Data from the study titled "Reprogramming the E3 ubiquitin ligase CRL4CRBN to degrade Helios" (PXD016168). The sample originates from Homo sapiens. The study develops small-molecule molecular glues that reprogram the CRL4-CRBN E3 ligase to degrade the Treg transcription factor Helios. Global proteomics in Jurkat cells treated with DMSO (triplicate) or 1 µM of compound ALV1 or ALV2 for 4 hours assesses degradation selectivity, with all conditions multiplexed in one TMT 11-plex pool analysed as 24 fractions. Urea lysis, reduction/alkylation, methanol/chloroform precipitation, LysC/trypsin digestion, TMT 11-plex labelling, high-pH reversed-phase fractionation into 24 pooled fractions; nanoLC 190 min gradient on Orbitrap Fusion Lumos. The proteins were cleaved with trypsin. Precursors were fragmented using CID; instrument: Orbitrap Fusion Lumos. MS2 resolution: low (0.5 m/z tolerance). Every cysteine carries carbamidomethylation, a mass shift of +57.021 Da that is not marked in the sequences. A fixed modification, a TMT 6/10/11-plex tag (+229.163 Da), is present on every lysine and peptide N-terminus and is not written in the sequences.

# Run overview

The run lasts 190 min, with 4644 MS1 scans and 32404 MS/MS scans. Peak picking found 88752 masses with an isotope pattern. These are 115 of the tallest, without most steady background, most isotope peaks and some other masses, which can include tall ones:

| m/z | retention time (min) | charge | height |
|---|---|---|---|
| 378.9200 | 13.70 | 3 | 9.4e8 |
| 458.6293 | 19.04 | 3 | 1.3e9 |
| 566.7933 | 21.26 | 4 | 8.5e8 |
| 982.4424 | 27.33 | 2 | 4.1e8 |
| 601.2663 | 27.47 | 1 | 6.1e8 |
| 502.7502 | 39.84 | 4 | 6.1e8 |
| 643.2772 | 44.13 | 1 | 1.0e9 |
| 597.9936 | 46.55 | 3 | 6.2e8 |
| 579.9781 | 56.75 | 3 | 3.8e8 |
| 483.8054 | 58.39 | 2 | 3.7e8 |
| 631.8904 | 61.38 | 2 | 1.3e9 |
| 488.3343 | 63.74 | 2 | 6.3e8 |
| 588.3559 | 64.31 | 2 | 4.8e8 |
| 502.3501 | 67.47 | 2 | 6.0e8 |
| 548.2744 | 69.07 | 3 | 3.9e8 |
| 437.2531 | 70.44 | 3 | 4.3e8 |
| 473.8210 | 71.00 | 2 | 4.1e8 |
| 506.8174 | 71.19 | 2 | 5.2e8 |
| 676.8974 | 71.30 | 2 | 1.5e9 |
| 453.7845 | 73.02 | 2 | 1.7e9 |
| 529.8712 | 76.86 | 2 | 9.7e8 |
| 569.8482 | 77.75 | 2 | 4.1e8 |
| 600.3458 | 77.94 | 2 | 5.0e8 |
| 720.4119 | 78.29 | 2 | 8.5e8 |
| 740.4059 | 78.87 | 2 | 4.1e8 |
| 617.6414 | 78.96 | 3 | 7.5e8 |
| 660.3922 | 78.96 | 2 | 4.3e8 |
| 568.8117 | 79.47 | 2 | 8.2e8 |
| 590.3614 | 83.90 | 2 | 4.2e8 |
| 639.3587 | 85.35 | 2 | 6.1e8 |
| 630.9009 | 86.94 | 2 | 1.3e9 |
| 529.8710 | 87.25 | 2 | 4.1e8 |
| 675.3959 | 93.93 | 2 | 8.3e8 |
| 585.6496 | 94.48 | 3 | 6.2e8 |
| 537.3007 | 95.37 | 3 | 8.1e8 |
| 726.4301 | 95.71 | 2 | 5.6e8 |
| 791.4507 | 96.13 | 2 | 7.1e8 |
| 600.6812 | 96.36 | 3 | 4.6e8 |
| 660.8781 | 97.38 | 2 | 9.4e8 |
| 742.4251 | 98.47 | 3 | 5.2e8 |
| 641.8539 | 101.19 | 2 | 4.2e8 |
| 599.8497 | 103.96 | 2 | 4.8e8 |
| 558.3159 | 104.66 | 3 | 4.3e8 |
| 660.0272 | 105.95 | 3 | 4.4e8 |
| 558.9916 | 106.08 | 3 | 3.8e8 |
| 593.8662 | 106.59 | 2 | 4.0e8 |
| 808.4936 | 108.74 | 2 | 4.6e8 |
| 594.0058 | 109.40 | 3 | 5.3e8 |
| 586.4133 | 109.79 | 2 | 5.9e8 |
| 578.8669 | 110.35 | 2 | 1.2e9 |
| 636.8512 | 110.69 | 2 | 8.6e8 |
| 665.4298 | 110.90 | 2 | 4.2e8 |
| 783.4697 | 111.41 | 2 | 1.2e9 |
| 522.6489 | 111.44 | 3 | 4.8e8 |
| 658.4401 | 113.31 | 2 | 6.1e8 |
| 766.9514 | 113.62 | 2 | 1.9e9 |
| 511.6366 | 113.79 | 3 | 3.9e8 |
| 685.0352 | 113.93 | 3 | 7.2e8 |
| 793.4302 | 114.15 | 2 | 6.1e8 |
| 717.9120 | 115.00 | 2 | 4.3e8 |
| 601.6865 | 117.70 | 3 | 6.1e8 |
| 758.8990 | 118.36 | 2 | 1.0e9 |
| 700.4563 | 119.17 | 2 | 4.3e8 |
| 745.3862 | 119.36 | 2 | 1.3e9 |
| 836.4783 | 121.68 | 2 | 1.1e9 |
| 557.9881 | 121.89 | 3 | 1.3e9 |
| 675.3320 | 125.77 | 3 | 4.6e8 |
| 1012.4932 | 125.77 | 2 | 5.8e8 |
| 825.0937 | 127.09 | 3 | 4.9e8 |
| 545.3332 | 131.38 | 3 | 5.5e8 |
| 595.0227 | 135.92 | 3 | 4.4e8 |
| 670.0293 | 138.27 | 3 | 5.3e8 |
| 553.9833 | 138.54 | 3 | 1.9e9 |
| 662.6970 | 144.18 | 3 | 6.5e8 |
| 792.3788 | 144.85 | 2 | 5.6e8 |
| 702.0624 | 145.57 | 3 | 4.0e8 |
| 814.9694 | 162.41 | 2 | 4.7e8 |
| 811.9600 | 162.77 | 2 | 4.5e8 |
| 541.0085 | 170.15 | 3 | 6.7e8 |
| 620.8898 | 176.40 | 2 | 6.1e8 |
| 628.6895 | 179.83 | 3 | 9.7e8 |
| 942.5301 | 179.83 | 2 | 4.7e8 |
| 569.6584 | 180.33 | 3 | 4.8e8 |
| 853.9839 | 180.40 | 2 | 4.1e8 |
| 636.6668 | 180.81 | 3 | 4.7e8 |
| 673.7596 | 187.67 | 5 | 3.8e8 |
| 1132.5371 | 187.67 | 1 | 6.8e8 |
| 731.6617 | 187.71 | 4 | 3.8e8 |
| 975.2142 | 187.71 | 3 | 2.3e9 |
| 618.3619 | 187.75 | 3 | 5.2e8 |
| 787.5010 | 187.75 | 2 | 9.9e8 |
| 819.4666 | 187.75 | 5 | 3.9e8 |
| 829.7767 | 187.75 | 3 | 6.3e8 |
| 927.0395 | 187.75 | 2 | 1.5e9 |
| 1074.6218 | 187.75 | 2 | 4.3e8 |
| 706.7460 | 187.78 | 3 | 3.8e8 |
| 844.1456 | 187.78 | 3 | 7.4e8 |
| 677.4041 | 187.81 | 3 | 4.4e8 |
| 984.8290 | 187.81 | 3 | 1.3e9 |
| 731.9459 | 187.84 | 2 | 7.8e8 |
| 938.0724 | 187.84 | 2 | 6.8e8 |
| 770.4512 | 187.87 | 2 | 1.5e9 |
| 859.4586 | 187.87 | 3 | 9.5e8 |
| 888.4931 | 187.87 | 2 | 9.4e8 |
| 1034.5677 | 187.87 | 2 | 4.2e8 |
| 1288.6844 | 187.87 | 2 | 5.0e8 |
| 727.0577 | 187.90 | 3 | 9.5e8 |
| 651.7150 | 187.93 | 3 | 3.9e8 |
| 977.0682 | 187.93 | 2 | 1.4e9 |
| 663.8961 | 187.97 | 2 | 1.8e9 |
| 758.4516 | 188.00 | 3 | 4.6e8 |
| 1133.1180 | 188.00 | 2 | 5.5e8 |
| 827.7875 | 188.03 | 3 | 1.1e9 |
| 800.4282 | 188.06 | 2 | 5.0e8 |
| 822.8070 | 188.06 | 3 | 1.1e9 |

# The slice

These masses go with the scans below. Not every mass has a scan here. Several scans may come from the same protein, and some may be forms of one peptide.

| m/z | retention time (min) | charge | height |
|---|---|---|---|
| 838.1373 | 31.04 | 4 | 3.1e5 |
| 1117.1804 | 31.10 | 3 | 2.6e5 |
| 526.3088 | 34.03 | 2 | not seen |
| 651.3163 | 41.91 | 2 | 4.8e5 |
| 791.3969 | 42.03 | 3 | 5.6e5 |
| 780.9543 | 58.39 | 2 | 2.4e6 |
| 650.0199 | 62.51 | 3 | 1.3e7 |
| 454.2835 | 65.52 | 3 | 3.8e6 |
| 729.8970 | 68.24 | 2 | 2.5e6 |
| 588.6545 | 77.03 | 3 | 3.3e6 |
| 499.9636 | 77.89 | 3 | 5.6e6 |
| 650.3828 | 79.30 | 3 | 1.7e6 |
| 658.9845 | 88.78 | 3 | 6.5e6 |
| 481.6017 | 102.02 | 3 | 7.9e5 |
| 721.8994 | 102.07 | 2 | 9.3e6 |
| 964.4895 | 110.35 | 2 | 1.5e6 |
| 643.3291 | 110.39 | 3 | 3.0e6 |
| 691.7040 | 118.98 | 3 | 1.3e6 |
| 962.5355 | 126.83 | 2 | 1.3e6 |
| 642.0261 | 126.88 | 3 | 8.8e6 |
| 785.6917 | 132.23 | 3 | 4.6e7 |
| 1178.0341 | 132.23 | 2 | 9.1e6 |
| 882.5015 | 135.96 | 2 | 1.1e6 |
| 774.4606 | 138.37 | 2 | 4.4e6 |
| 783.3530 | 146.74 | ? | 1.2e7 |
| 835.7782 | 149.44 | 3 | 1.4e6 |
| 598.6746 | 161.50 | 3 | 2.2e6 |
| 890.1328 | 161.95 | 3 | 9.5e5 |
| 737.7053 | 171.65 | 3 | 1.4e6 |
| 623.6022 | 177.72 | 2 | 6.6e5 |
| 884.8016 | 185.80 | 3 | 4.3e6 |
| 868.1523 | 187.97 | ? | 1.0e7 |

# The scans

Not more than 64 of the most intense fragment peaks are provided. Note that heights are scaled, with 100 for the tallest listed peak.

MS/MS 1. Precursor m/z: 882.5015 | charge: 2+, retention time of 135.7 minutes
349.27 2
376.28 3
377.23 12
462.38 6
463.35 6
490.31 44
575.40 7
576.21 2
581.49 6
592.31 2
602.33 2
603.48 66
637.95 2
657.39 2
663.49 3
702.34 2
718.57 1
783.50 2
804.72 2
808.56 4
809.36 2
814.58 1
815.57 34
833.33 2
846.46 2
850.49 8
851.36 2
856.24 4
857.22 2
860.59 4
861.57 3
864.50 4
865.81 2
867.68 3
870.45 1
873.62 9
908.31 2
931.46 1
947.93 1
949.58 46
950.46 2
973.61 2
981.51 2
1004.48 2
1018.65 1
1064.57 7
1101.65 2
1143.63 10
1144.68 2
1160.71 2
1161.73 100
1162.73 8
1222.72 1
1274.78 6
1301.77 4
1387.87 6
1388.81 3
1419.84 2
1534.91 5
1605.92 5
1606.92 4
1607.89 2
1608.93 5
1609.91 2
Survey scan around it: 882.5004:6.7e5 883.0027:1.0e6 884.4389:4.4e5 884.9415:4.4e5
Fragment annotation: no ion series assigned
Proposed sequence: not identified

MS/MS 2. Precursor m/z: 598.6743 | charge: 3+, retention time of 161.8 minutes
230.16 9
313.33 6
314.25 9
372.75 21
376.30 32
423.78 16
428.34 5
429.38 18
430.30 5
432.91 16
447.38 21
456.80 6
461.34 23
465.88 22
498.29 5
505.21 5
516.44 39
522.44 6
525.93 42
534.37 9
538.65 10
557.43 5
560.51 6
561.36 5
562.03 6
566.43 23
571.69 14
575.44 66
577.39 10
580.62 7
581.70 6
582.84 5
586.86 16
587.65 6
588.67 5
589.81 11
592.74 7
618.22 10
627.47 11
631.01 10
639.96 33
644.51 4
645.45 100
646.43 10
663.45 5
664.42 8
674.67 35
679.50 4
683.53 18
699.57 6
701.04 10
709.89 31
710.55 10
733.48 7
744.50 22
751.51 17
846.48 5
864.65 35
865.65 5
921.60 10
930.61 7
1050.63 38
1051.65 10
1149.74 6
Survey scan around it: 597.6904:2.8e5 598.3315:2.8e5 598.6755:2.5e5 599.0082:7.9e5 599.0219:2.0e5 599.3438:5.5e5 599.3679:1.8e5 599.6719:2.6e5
Fragment annotation:
ion	m/z
y1	376.30
y2	447.38
y3	516.44
y4	645.45
y5	744.50
y5^2	372.75
y7	930.61
y7^2	465.88
y8^2	522.44
b3	577.39
b4	664.42
b5	751.51
b6	864.65
b6^2	432.91
b7	921.60
b7^2	461.34
b8	1050.63
b8^2	525.93
b9	1149.74
b9^2	575.44
b10^2	639.96
b11^2	674.67
b12^2	709.89
y2-H2O	429.38
y3-H2O	498.29
y4-H2O	627.47
y6-H2O^2	428.34
y7-H2O^2	456.80
b5-H2O	733.48
b6-H2O	846.48
b6-H2O^2	423.78
b10-H2O^2	631.01
b12-H2O^2	701.04
prec-H2O^3	592.74
b6 iso1	865.65
b8 iso1	1051.65
Proposed sequence: SLFSSIGEVES(-h2o)AK
Match probability: 85%
From: ELAV-like protein 1 (ELAVL1, Q15717)

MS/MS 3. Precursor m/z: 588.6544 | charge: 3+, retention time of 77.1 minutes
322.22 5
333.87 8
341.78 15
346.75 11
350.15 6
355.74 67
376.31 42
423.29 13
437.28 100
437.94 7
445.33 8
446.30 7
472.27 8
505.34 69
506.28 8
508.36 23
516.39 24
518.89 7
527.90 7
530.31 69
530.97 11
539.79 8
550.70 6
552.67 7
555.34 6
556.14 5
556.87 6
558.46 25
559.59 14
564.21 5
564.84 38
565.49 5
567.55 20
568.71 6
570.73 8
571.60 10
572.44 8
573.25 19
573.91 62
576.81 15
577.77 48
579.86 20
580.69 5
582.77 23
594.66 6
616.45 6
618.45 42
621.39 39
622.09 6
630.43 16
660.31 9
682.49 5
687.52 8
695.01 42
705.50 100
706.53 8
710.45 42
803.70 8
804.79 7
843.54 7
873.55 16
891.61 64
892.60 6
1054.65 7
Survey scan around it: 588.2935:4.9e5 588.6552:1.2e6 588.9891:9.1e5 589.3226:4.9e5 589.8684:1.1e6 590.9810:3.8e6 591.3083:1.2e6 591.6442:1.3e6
Fragment annotation:
ion	m/z
y1	376.31
y2	505.34
y3	618.45
y4	705.50
y5	891.61
y6	1054.65
y6^2	527.90
y9^2	682.49
b3	472.27
b4	573.25
b5	710.45
b5^2	355.74
b6^2	437.28
b7^2	530.31
b8^2	573.91
b9^2	630.43
b10^2	695.01
y4-H2O	687.52
b4-H2O	555.34
b5-H2O^2	346.75
b8-H2O^2	564.84
b9-H2O^2	621.39
b6 or y5-H2O	873.55
prec-H2O^3	582.77
y2 iso1	506.28
y4 iso1	706.53
y5 iso1	892.60
Proposed sequence: NGATHYWSLEK
Match probability: 99%
From: Kinesin-like protein KIF1B (KIF1B, O60333)

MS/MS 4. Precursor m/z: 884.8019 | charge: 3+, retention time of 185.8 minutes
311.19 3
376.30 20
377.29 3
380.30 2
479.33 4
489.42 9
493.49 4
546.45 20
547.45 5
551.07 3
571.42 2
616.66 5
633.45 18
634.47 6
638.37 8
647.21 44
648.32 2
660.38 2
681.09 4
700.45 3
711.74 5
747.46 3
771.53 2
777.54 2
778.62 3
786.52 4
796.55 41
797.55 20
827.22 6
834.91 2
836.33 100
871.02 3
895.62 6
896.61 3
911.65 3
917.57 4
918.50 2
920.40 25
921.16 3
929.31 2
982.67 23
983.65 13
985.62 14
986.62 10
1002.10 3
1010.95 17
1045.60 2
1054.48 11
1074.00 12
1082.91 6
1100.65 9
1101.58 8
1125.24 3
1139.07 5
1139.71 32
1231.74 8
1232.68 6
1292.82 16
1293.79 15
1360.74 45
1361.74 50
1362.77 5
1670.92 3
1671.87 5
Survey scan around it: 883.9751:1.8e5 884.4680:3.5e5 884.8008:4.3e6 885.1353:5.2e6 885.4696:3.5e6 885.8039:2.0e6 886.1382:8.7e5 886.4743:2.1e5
Fragment annotation:
ion	m/z
y1	376.30
y2	489.42
y3	546.45
y4	633.45
y5	796.55
y6	895.62
y7	982.67
y10	1292.82
y10^2	647.21
y11^2	711.74
b3	571.42
b4	700.45
b5	771.53
b7	985.62
b8	1100.65
b9	1231.74
b10	1360.74
b10^2	681.09
b12^2	786.52
b13	1670.92
b13^2	836.33
b16^2	1010.95
b17^2	1054.48
b19^2	1139.07
y5-H2O	778.62
b18-H2O^2 or b18-NH3^2	1074.00
y1 iso1	377.29
y3 iso1	547.45
y4 iso1	634.47
y5 iso1	797.55
y6 iso1	896.61
y7 iso1	983.65
b7 iso1	986.62
b9 iso1	1232.68
y10 iso1	1293.79
Proposed sequence: IVEEADVDMEPNVSVYSGLK
Match probability: 99%
From: Integrator complex subunit 2 (INTS2, Q9H0H0)

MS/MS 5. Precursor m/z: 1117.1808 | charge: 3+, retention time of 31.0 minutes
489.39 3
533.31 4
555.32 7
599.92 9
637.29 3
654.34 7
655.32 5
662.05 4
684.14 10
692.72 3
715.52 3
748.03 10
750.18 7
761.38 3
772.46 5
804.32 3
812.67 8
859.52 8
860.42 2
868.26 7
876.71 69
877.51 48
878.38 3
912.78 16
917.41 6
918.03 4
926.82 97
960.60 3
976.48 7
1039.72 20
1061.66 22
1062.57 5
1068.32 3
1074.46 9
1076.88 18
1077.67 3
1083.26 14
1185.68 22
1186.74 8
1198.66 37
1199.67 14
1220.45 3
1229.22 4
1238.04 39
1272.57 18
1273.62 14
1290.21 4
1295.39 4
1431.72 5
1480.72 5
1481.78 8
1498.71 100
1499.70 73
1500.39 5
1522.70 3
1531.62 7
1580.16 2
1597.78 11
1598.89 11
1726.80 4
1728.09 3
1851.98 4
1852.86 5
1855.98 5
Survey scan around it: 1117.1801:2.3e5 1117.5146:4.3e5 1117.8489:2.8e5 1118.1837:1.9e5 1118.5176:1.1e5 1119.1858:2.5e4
Fragment annotation:
ion	m/z
y4	489.39
y6	715.52
y7	772.46
y8	859.52
y9	960.60
y11	1185.68
y12	1272.57
y14	1498.71
y14^2	750.18
y15	1597.78
y16	1726.80
y17	1855.98
y20^2	1076.88
y23^2	1238.04
y24^2	1295.39
b3	533.31
b5	761.38
b8	1061.66
b9	1198.66
b9^2	599.92
b11^2	684.14
b12^2	748.03
b13^2	812.67
b15	1851.98
b15^2	926.82
b17^2	1039.72
b18^2	1083.26
b27^2	1531.62
y14-NH3	1481.78
b6 or b14^2	876.71
b18-H2O^2 or b18-NH3^2	1074.46
y8 iso1	860.42
b8 iso1	1062.57
y11 iso1	1186.74
b9 iso1	1199.67
y12 iso1	1273.62
y14 iso1	1499.70
y15 iso1	1598.89
b15 iso1	1852.86
Proposed sequence: SSEEVDGQHPAQEEVPESPQTSGPEAENR
Match probability: 99%
From: CapZ-interacting protein (RCSD1, Q6JBY9)

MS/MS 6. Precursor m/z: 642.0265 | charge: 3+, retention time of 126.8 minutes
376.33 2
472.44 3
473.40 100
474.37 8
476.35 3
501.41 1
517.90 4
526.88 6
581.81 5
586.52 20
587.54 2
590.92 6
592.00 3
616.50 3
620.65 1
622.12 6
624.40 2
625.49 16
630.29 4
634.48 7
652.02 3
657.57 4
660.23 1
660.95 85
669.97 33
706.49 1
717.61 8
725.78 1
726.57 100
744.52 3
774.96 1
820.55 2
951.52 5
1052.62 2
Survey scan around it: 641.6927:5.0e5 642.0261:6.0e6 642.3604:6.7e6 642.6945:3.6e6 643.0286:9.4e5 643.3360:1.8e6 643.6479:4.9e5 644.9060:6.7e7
Fragment annotation:
ion	m/z
y1	376.33
y2	473.40
y3	586.52
y4	657.57
y5	744.52
b4	706.49
b5	820.55
b6	951.52
b6^2	476.35
b7	1052.62
b7^2	526.88
b8^2	590.92
b9^2	634.48
b10^2	669.97
b11^2	726.57
b7-H2O^2	517.90
b8-H2O^2	581.81
b9-H2O^2	625.49
b10-H2O^2	660.95
b11-H2O^2	717.61
y2 iso1	474.37
y3 iso1	587.54
Proposed sequence: YLEANMTQSALPK
Match probability: 99%
From: Obg-like ATPase 1 (OLA1, Q9NTK5)

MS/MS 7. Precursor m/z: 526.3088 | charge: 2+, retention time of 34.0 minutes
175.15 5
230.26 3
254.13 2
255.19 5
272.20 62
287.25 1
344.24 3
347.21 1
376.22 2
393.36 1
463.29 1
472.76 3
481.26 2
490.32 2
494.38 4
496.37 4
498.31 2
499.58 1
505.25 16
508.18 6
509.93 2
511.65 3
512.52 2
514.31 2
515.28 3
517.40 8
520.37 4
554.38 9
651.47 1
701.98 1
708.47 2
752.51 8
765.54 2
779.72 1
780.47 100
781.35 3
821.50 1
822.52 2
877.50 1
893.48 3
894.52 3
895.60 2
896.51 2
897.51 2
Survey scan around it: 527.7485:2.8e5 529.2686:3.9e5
Fragment annotation:
ion	m/z
y1	175.15
y2	272.20
y4	498.31
b2	344.24
b4	554.38
b5	651.47
b6	780.47
b7	877.50
y2-H2O	254.13
y2-NH3	255.19
a6	752.51
prec-H2O^2	517.40
b6 iso1	781.35
Proposed sequence: GGPLPEPR
Match probability: 99%
From: Cleavage stimulation factor subunit 2 (CSTF2, P33240)

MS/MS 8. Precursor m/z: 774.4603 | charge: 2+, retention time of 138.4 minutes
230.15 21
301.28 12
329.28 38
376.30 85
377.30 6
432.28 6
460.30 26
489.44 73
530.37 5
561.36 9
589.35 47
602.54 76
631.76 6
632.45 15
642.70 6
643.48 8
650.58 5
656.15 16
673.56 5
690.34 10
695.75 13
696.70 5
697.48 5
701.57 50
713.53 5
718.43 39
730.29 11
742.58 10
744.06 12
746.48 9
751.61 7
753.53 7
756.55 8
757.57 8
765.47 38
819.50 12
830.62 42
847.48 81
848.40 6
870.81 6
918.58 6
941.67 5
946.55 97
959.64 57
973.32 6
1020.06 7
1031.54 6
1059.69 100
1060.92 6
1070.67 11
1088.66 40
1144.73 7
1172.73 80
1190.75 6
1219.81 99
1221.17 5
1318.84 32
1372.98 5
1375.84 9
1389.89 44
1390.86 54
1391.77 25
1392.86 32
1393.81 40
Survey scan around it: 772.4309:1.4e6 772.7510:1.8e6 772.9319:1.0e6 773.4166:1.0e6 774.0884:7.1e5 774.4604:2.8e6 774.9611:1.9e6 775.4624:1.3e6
Fragment annotation:
ion	m/z
y1	376.30
y2	489.44
y3	602.54
y4	701.57
y5	830.62
y6	959.64
y7	1088.66
y8	1219.81
b1	329.28
b2	460.30
b3	589.35
b4	718.43
b5	847.48
b6	946.55
b7	1059.69
b8	1172.73
y6-H2O	941.67
y7-H2O	1070.67
a1	301.28
a2	432.28
a3	561.36
a4	690.34
a5	819.50
a6	918.58
a7	1031.54
a8	1144.73
prec-H2O^2	765.47
y1 iso1	377.30
b5 iso1	848.40
Proposed sequence: VMEEEVLIK
Match probability: 99%
From: ATR-interacting protein (ATRIP, Q8WXE1)

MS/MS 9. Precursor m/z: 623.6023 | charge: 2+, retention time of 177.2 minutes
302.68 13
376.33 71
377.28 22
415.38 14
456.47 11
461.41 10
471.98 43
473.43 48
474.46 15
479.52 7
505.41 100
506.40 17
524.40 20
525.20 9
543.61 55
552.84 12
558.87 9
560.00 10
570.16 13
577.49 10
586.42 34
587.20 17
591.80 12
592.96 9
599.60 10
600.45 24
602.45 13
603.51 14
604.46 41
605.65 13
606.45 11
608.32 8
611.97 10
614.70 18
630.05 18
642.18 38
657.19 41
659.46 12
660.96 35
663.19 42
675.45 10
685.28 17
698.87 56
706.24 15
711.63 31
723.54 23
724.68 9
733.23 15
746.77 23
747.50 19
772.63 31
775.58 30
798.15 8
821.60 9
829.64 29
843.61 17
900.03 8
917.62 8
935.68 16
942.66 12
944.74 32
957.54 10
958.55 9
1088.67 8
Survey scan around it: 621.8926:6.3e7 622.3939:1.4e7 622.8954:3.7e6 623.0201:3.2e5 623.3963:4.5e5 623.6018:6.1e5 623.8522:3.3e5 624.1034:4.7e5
Fragment annotation: no ion series assigned
Proposed sequence: no confident match

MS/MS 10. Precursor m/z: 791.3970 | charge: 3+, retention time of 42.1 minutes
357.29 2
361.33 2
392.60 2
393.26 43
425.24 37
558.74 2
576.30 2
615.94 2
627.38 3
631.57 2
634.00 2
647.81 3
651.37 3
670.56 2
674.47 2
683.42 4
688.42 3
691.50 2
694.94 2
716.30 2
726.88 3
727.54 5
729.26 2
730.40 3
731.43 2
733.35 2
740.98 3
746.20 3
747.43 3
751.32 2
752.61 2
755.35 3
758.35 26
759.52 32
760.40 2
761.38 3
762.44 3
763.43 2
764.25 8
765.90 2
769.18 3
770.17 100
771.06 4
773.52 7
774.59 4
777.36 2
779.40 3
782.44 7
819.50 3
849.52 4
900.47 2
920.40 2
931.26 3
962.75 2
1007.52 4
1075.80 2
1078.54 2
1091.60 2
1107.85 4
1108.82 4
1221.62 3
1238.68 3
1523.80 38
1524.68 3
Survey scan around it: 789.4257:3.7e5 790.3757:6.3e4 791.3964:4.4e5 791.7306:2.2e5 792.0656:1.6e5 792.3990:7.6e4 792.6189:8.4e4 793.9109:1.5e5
Fragment annotation:
ion	m/z
y4	576.30
y7	819.50
y8	920.40
y9	1007.52
y10	1078.54
y11	1238.68
y14	1523.80
b3^2	425.24
b8^2	683.42
b9^2	726.88
b10^2	777.36
y11-NH3	1221.62
y14 iso1	1524.68
Proposed sequence: KM(ox)DPSTCASTGSVQWSR
Match probability: 99%
From: Disintegrin and metalloproteinase domain-containing protein 10 (ADAM10, O14672)

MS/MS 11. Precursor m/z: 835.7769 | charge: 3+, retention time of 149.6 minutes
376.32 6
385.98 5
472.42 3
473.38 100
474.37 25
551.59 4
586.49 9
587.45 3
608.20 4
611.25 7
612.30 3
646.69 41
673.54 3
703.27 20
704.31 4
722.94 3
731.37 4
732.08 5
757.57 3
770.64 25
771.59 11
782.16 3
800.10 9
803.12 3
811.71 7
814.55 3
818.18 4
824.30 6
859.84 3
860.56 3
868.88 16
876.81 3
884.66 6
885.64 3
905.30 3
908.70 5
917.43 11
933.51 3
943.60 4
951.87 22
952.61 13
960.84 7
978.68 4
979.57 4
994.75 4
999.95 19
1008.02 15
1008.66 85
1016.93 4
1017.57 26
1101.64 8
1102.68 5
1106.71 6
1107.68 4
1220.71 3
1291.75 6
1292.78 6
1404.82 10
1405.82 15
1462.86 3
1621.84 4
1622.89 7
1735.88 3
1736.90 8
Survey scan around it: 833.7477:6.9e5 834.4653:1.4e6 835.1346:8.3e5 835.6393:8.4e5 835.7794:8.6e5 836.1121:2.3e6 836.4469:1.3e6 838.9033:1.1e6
Fragment annotation:
ion	m/z
y2	473.38
y3	586.49
y4	673.54
y5	770.64
y5^2	385.98
y6	884.66
y8	1101.64
b8	1106.71
b9	1220.71
b10	1291.75
b10^2	646.69
b11	1404.82
b12^2	731.37
b13	1621.84
b14	1735.88
b14^2	868.88
b15^2	917.43
b6-NH3	814.55
b17-H2O^2	1008.02
b11^2 or b5	703.27
b16-H2O^2 or b16-NH3^2	951.87
y2 iso1	474.37
y3 iso1	587.45
y5 iso1	771.59
y6 iso1	885.64
y8 iso1	1102.68
b8 iso1	1107.68
b10 iso1	1292.78
Proposed sequence: SSEGLQFQNALGCNPSLPK
Match probability: 99%
From: Zinc finger protein 40 (HIVEP1, P15822)

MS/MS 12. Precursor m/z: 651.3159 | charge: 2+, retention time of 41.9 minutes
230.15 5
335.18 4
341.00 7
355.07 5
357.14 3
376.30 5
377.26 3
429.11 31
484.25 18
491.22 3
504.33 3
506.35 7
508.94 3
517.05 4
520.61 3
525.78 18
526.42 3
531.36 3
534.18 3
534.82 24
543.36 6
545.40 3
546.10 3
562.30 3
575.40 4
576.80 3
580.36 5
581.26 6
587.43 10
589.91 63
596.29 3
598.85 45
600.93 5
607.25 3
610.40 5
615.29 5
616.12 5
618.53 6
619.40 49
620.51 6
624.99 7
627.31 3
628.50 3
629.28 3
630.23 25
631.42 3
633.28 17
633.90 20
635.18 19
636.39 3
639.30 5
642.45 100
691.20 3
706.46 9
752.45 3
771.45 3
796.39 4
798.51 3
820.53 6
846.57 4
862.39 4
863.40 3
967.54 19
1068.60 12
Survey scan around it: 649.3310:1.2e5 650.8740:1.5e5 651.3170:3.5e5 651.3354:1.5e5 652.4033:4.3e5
Fragment annotation:
ion	m/z
y3	335.18
y5	596.29
y7	796.39
b2	506.35
b4	706.46
b5	820.53
b6	967.54
b7	1068.60
prec-H2O^2	642.45
Proposed sequence: YLEANM(ox)TQS
Match probability: 99%
From: Obg-like ATPase 1 (OLA1, Q9NTK5)

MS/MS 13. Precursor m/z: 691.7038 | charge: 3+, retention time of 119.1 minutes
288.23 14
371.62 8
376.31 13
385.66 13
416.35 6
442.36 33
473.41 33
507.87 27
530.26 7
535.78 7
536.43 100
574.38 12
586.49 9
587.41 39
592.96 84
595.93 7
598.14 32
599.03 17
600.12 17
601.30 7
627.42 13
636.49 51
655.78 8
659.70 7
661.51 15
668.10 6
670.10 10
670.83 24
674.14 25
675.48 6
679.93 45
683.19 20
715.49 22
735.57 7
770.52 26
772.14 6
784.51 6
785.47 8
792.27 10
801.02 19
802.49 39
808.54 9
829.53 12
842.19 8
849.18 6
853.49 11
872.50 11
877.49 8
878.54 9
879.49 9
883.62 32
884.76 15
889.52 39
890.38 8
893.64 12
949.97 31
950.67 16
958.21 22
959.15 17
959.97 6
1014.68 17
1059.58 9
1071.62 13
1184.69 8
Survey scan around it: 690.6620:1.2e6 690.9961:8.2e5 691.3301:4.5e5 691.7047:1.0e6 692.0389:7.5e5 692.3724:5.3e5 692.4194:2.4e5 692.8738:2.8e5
Fragment annotation:
ion	m/z
y2	288.23
y3	416.35
y4	473.41
y5	587.41
y6	715.49
y7	802.49
y8	889.52
y10	1059.58
y10^2	530.26
y11^2	595.93
b3	574.38
b5	770.52
b6	883.62
b7	1014.68
b8	1071.62
b8^2	536.43
b9	1184.69
b9^2	592.96
b10^2	636.49
b11^2	679.93
b13^2	801.02
b14^2	829.53
b15^2	893.64
b16^2	949.97
y7-H2O	784.51
y7-NH3	785.47
b10-H2O^2	627.42
b2-H2O or b6^2	442.36
b6 iso1	884.76
y8 iso1	890.38
Proposed sequence: TENPVIMGLSSQNGQLR
Match probability: 99%
From: Probable ATP-dependent RNA helicase DDX6 (DDX6, P26196)

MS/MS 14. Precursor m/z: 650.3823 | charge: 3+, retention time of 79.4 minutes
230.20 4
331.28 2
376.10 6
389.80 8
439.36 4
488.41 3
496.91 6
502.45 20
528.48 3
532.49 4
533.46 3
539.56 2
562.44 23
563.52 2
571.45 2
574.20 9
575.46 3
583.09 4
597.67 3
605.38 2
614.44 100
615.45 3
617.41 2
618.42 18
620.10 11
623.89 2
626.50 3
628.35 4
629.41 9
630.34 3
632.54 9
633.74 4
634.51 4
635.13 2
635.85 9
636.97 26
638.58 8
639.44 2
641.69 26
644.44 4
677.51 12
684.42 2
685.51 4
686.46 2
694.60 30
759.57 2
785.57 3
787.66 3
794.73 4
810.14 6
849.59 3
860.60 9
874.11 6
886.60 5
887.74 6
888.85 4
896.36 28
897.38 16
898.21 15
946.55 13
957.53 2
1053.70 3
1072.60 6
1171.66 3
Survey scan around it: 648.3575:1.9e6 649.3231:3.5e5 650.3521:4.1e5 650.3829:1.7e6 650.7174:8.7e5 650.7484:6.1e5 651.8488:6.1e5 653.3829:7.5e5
Fragment annotation:
ion	m/z
y2	562.44
y3	677.51
y5	849.59
y6	946.55
y10^2	810.14
b1	331.28
b5^2	502.45
b8^2	636.97
b9^2	694.60
b10^2	787.66
a4	618.42
y2 iso1	563.52
Proposed sequence: TTTIKPGDDWK
Match probability: 99%
From: Probable ATP-dependent RNA helicase DDX6 (DDX6, P26196)

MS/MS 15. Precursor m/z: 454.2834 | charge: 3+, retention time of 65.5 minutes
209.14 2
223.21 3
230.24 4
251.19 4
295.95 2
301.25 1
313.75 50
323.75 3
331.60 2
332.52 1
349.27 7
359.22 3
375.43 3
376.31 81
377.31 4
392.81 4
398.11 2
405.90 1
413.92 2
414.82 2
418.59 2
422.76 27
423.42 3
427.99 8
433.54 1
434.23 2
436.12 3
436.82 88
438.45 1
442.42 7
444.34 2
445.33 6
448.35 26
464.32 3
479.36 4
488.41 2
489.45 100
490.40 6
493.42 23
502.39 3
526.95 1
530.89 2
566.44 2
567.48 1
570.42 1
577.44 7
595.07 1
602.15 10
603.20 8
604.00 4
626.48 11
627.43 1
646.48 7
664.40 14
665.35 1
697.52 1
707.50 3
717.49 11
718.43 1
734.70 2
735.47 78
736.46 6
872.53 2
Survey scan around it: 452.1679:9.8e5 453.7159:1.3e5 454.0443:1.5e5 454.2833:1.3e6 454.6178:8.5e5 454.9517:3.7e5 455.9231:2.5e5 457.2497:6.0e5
Fragment annotation:
ion	m/z
y1	376.31
y2	489.45
y3	626.48
y3^2	313.75
y4	697.52
y4^2	349.27
y5^2	392.81
b2	464.32
b3	577.44
b4	664.40
b5	735.47
b6	872.53
b6^2	436.82
b7^2	493.42
b4-H2O^2	323.75
b5-H2O	717.49
prec-H2O^3	448.35
y1 iso1	377.31
y2 iso1	490.40
y3 iso1	627.43
b4 iso1	665.35
b5-H2O iso1	718.43
b5 iso1	736.46
Proposed sequence: AYLSAHLK
Match probability: 99%
From: Integrator complex subunit 2 (INTS2, Q9H0H0)

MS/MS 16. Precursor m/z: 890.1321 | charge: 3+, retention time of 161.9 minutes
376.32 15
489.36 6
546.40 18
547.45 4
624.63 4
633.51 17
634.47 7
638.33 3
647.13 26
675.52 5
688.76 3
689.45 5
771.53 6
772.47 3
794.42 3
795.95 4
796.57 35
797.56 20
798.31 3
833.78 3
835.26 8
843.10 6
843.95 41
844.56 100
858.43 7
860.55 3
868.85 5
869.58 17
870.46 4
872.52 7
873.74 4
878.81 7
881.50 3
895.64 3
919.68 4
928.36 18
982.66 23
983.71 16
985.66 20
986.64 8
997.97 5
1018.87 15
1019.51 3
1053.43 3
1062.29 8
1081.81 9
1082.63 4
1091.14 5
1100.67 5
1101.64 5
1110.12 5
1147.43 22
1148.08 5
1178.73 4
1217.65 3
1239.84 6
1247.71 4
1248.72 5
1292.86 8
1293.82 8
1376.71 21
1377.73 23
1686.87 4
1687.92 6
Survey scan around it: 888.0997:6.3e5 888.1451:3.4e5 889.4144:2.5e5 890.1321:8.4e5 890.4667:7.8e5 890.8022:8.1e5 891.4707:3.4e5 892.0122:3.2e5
Relative to scan 4, this peptide measures about 15.99 Da heavier. Shared peaks include that scan's y2, y3, y4, y5, y6, y7, y10 and y10^2. Moved by the same mass, divided by the ion's charge: that scan's b9 to 1247.71, b10 to 1376.71, b12^2 to 794.42, b13 to 1686.87, b13^2 to 843.95.
Fragment annotation:
ion	m/z
y1	376.32
y2	489.36
y3	546.40
y4	633.51
y5	796.57
y6	895.64
y7	982.66
y8	1081.81
y10	1292.86
y10^2	647.13
b5	771.53
b7	985.66
b8	1100.67
b9	1247.71
b10	1376.71
b12^2	794.42
b13	1686.87
b13^2	843.95
b16^2	1018.87
b17^2	1062.29
b19^2	1147.43
y9-NH3	1178.73
b6-NH3	869.58
b15-H2O^2	928.36
y3 iso1	547.45
y4 iso1	634.47
b5 iso1	772.47
y5 iso1	797.56
b6-NH3 iso1	870.46
y7 iso1	983.71
b7 iso1	986.64
Proposed sequence: IVEEADVDM(ox)EPNVSVYSGLK
Match probability: 99%
From: Integrator complex subunit 2 (INTS2, Q9H0H0)

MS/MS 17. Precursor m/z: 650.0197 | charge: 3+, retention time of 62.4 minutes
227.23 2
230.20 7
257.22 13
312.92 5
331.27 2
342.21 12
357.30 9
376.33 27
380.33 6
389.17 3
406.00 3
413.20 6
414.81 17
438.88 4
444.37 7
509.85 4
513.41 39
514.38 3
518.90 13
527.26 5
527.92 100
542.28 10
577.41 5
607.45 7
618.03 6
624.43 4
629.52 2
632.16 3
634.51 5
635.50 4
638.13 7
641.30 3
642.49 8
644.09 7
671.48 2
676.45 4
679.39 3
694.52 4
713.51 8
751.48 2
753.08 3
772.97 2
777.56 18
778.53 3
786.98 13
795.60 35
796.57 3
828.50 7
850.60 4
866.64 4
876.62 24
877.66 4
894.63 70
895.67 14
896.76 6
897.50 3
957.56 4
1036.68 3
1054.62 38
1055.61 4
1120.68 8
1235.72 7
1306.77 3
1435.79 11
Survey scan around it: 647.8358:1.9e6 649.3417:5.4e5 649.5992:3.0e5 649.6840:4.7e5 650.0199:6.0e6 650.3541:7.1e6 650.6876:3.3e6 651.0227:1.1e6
Fragment annotation:
ion	m/z
y1	376.33
y2	513.41
y2^2	257.22
y3	642.49
y4	713.51
y4^2	357.30
y5	828.50
y5^2	414.81
y6	957.56
y7	1054.62
y7^2	527.92
y8^2	577.41
y10^2	671.48
y11^2	753.08
b1	331.27
b2	444.37
b3	607.45
b4	694.52
b5	795.60
b6	894.63
b8	1120.68
b9	1235.72
b10	1306.77
b11	1435.79
b12^2	786.98
y3-H2O	624.43
y7-H2O^2	518.90
b4-H2O	676.45
b5-H2O	777.56
b6-H2O	876.62
b6-H2O^2	438.88
y2 iso1	514.38
b5-H2O iso1	778.53
b5 iso1	796.57
b6-H2O iso1	877.66
b6 iso1	895.67
y7 iso1	1055.61
Proposed sequence: TLYSTVPEDAEHK
Match probability: 99%
From: Dedicator of cytokinesis protein 10 (DOCK10, Q96BY6)

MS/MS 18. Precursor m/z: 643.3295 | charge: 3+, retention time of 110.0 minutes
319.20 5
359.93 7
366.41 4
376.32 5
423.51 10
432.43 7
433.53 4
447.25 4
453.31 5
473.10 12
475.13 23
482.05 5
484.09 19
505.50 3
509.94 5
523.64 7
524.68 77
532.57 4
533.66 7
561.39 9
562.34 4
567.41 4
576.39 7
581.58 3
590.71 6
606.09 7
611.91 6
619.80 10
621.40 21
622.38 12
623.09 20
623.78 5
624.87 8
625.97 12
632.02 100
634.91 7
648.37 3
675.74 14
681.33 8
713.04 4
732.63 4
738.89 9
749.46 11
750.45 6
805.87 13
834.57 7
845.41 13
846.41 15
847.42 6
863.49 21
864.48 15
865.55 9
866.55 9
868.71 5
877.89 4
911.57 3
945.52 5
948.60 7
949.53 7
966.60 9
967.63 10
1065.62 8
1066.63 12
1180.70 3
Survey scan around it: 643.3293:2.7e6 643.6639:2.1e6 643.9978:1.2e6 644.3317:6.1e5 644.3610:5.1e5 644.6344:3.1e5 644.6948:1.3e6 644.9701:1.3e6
Fragment annotation:
ion	m/z
y3	319.20
y4	447.25
y5	561.39
y6	648.37
y7	749.46
y8	863.49
y8^2	432.43
y9^2	482.05
y10^2	532.57
y11^2	606.09
b3	621.40
b6	966.60
b6^2	484.09
b7	1065.62
b12^2	805.87
y8-NH3	846.41
y8-H2O^2	423.51
y9-NH3	945.52
b6-H2O	948.60
b7-H2O^2	524.68
b9-H2O^2	632.02
y5 iso1	562.34
y7 iso1	750.45
y8-NH3 iso1	847.42
y8 iso1	864.48
Proposed sequence: DLYPFTVNTSNQGSR
Match probability: 99%
From: Dedicator of cytokinesis protein 10 (DOCK10, Q96BY6)

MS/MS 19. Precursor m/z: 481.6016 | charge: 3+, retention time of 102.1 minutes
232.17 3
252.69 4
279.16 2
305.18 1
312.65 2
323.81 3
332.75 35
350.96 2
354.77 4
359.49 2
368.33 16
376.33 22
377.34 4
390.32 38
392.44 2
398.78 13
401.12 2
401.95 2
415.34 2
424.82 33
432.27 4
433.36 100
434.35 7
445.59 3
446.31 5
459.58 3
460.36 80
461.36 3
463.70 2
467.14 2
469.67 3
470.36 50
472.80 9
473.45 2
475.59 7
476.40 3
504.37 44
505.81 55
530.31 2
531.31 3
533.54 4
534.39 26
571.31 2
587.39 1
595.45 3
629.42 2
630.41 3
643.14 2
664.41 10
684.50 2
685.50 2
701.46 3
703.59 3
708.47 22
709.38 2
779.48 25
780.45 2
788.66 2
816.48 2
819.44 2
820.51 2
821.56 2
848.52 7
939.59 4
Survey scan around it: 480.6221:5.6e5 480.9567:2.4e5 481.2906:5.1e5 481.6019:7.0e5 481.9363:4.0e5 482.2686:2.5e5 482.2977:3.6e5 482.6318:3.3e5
Fragment annotation:
ion	m/z
y1	376.33
y2	433.36
y3	504.37
y3^2	252.69
y4	664.41
y4^2	332.75
y5^2	368.33
y6	848.52
y6^2	424.82
b3	595.45
b4	708.47
b4^2	354.77
b5	779.48
b5^2	390.32
b6	939.59
b6^2	470.36
b7^2	505.81
b8^2	534.39
y1 iso1	377.34
y2 iso1	434.35
b4 iso1	709.38
b5 iso1	780.45
Proposed sequence: SMFIACAGK
Match probability: 99%
From: DNA polymerase alpha catalytic subunit (POLA1, P09884)

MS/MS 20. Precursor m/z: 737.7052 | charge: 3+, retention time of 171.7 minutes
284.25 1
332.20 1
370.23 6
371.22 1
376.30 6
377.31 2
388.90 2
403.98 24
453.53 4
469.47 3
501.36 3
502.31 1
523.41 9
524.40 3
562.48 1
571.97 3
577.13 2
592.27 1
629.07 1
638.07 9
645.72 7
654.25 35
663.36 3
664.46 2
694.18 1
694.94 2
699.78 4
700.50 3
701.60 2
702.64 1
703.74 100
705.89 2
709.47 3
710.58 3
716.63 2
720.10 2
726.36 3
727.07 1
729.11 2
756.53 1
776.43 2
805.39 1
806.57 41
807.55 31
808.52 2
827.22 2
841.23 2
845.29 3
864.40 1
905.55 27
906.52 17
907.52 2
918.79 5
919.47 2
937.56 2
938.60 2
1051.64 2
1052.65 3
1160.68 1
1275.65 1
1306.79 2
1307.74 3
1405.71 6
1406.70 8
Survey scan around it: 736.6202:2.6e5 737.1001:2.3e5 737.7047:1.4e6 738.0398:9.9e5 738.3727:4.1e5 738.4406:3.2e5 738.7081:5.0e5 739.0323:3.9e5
Fragment annotation:
ion	m/z
y1	376.30
y2	523.41
y3	709.47
y4	806.57
y4^2	403.98
y5	937.56
y5^2	469.47
y6	1051.64
y9	1306.79
y9^2	654.25
b4	663.36
b5	776.43
b10^2	638.07
b11	1405.71
b11^2	703.74
b9-H2O^2	571.97
b6 or y13^2	905.55
y1 iso1	377.31
y2 iso1	524.40
b4 iso1	664.46
Proposed sequence: GDNM(ox)LEPSANMPWFK
Match probability: 99%
From: Elongation factor 1-alpha 1 (EEF1A1, P68104) (or a close relative)

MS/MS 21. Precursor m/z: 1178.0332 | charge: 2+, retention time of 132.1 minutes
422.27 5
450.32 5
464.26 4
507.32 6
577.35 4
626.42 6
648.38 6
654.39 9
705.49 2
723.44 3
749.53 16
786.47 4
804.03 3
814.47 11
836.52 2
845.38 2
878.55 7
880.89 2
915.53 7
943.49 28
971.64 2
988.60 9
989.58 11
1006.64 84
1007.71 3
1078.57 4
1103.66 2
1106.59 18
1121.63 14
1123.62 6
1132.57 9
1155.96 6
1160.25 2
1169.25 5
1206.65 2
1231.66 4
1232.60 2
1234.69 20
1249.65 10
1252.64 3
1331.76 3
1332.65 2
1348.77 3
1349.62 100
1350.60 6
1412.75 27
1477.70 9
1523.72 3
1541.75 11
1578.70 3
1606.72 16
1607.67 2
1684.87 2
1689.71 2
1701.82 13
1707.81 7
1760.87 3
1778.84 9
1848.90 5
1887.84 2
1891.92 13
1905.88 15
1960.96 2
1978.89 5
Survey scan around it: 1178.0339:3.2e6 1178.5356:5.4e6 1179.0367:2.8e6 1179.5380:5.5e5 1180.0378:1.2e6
Fragment annotation:
ion	m/z
y4	464.26
y5	577.35
y6	648.38
y7	749.53
y8	878.55
y9	1006.64
y10	1121.63
y11	1249.65
y12	1412.75
y13	1541.75
y14	1701.82
y15	1848.90
y16	1905.88
b2	450.32
b3	507.32
b4	654.39
b5	814.47
b6	943.49
b7	1106.59
b8	1234.69
b9	1349.62
b10	1477.70
b11	1606.72
b12	1707.81
b13	1778.84
b14	1891.92
b15	1978.89
y9-H2O	988.60
y9-NH3	989.58
y10-H2O	1103.66
y11-H2O	1231.66
y13-H2O	1523.72
y14-NH3	1684.87
y16-H2O	1887.84
b9-H2O	1331.76
b12-H2O	1689.71
b13-H2O	1760.87
b15-H2O	1960.96
a2	422.27
a4	626.42
a5	786.47
a6	915.53
a7	1078.57
a8	1206.65
a11	1578.70
prec-H2O^2	1169.25
y9 iso1	1007.71
b9 iso1	1350.60
b11 iso1	1607.67
Proposed sequence: GYGFCEYQDQETALSAMR
Match probability: 99%
From: Cleavage stimulation factor subunit 2 (CSTF2, P33240) (or a close relative)

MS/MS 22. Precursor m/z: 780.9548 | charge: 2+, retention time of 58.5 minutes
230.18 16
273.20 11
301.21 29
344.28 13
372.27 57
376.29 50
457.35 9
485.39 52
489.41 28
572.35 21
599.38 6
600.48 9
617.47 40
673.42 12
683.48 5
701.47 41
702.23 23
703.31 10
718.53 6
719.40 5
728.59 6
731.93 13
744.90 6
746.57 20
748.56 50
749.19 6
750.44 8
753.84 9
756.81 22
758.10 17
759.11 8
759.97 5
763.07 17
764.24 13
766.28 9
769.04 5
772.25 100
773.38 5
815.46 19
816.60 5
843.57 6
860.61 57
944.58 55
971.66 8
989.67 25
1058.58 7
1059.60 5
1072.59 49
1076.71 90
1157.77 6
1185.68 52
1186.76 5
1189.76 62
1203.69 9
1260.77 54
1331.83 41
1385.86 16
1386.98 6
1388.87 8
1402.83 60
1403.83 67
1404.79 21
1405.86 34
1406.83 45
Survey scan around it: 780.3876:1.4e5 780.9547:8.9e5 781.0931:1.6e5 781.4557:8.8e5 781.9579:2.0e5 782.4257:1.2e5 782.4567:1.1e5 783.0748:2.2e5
Fragment annotation:
ion	m/z
y1	376.29
y2	489.41
y3	617.47
y4	746.57
y5	860.61
y6	989.67
y7	1076.71
y8	1189.76
y9	1260.77
b1	301.21
b2	372.27
b3	485.39
b4	572.35
b5	701.47
b6	815.46
b7	944.58
b8	1072.59
b9	1185.68
y3-H2O	599.38
y3-NH3	600.48
y4-H2O	728.59
y5-NH3	843.57
y6-H2O	971.66
y7-H2O	1058.58
b5-H2O	683.48
a1	273.20
a2	344.28
a3	457.35
a5	673.42
a9	1157.77
prec-H2O^2	772.25
b6 iso1	816.60
b9 iso1	1186.76
Proposed sequence: AALSENEQLK
Match probability: 99%
From: Cyclic AMP-dependent transcription factor ATF-6 alpha (ATF6, P18850)

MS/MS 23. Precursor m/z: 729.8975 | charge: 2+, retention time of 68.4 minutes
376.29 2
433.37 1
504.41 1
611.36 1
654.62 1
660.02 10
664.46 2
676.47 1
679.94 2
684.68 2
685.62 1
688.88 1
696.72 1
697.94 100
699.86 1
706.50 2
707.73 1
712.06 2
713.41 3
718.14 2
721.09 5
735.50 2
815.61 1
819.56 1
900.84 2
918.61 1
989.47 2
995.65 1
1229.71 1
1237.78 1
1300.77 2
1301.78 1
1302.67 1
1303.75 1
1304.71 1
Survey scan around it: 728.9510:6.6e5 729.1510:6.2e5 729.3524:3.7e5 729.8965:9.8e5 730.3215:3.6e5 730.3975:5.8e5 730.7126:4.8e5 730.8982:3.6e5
Fragment annotation:
ion	m/z
prec-H2O^2	721.09
Proposed sequence: SM(ox)FIACAGK
Match probability: 90%
From: DNA polymerase alpha catalytic subunit (POLA1, P09884)

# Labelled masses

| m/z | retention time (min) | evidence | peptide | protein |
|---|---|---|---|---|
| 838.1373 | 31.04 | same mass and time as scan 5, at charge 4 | SSEEVDGQHPAQEEVPESPQTSGPEAENR | RCSD1 |
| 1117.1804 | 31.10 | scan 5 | SSEEVDGQHPAQEEVPESPQTSGPEAENR | RCSD1 |
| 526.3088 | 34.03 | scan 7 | GGPLPEPR | CSTF2 |
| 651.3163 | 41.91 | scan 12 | YLEANM(ox)TQS | OLA1 |
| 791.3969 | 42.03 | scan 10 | KM(ox)DPSTCASTGSVQWSR | ADAM10 |
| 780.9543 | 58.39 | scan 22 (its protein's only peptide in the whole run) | AALSENEQLK | ATF6 (rests on one peptide) |
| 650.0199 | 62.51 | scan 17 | TLYSTVPEDAEHK | DOCK10 |
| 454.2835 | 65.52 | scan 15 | AYLSAHLK | INTS2 |
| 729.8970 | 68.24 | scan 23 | SM(ox)FIACAGK | POLA1 |
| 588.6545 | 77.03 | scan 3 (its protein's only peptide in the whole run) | NGATHYWSLEK | KIF1B (rests on one peptide) |
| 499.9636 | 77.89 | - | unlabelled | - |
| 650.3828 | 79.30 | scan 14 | TTTIKPGDDWK | DDX6 |
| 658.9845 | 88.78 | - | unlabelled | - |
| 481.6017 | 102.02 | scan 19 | SMFIACAGK | POLA1 |
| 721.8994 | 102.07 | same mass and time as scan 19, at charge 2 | SMFIACAGK | POLA1 |
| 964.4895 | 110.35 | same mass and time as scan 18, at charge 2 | DLYPFTVNTSNQGSR | DOCK10 |
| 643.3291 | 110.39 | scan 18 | DLYPFTVNTSNQGSR | DOCK10 |
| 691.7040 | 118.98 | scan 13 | TENPVIMGLSSQNGQLR | DDX6 |
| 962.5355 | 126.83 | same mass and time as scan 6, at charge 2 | YLEANMTQSALPK | OLA1 |
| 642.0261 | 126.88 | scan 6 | YLEANMTQSALPK | OLA1 |
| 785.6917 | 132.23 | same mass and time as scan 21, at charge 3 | GYGFCEYQDQETALSAMR | CSTF2 (or a close relative) |
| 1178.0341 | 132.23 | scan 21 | GYGFCEYQDQETALSAMR | CSTF2 (or a close relative) |
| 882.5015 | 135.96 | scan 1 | unlabelled | - |
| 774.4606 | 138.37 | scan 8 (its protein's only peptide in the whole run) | VMEEEVLIK | ATRIP (rests on one peptide) |
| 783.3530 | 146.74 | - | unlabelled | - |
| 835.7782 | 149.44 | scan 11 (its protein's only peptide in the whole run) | SSEGLQFQNALGCNPSLPK | HIVEP1 (rests on one peptide) |
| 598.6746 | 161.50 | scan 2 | SLFSSIGEVES(-h2o)AK | ELAVL1 |
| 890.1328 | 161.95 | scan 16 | IVEEADVDM(ox)EPNVSVYSGLK | INTS2 |
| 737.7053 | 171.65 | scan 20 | GDNM(ox)LEPSANMPWFK | EEF1A1 (or a close relative) |
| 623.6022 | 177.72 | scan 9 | unlabelled | - |
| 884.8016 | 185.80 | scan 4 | IVEEADVDMEPNVSVYSGLK | INTS2 |
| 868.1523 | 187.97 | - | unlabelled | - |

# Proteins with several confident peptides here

- Scans 4, 15 and 16: 2 peptides of Integrator complex subunit 2 (INTS2, Q9H0H0). These scans cover residues 359-378 and 890-897 of its 1204 residues.
- Scans 6 and 12: 2 peptides of Obg-like ATPase 1 (OLA1, Q9NTK5). These scans cover residues 282-294 of its 396 residues.
- Scans 7 and 21: 2 peptides of Cleavage stimulation factor subunit 2 (CSTF2, P33240). These scans cover residues 58-75 and 374-381 of its 577 residues. 1 of the peptides could also come from a close relative.
- Scans 13 and 14: 2 peptides of Probable ATP-dependent RNA helicase DDX6 (DDX6, P26196). These scans cover residues 6-22 and 63-73 of its 483 residues.
- Scans 17 and 18: 2 peptides of Dedicator of cytokinesis protein 10 (DOCK10, Q96BY6). These scans cover residues 91-103 and 1223-1237 of its 2186 residues.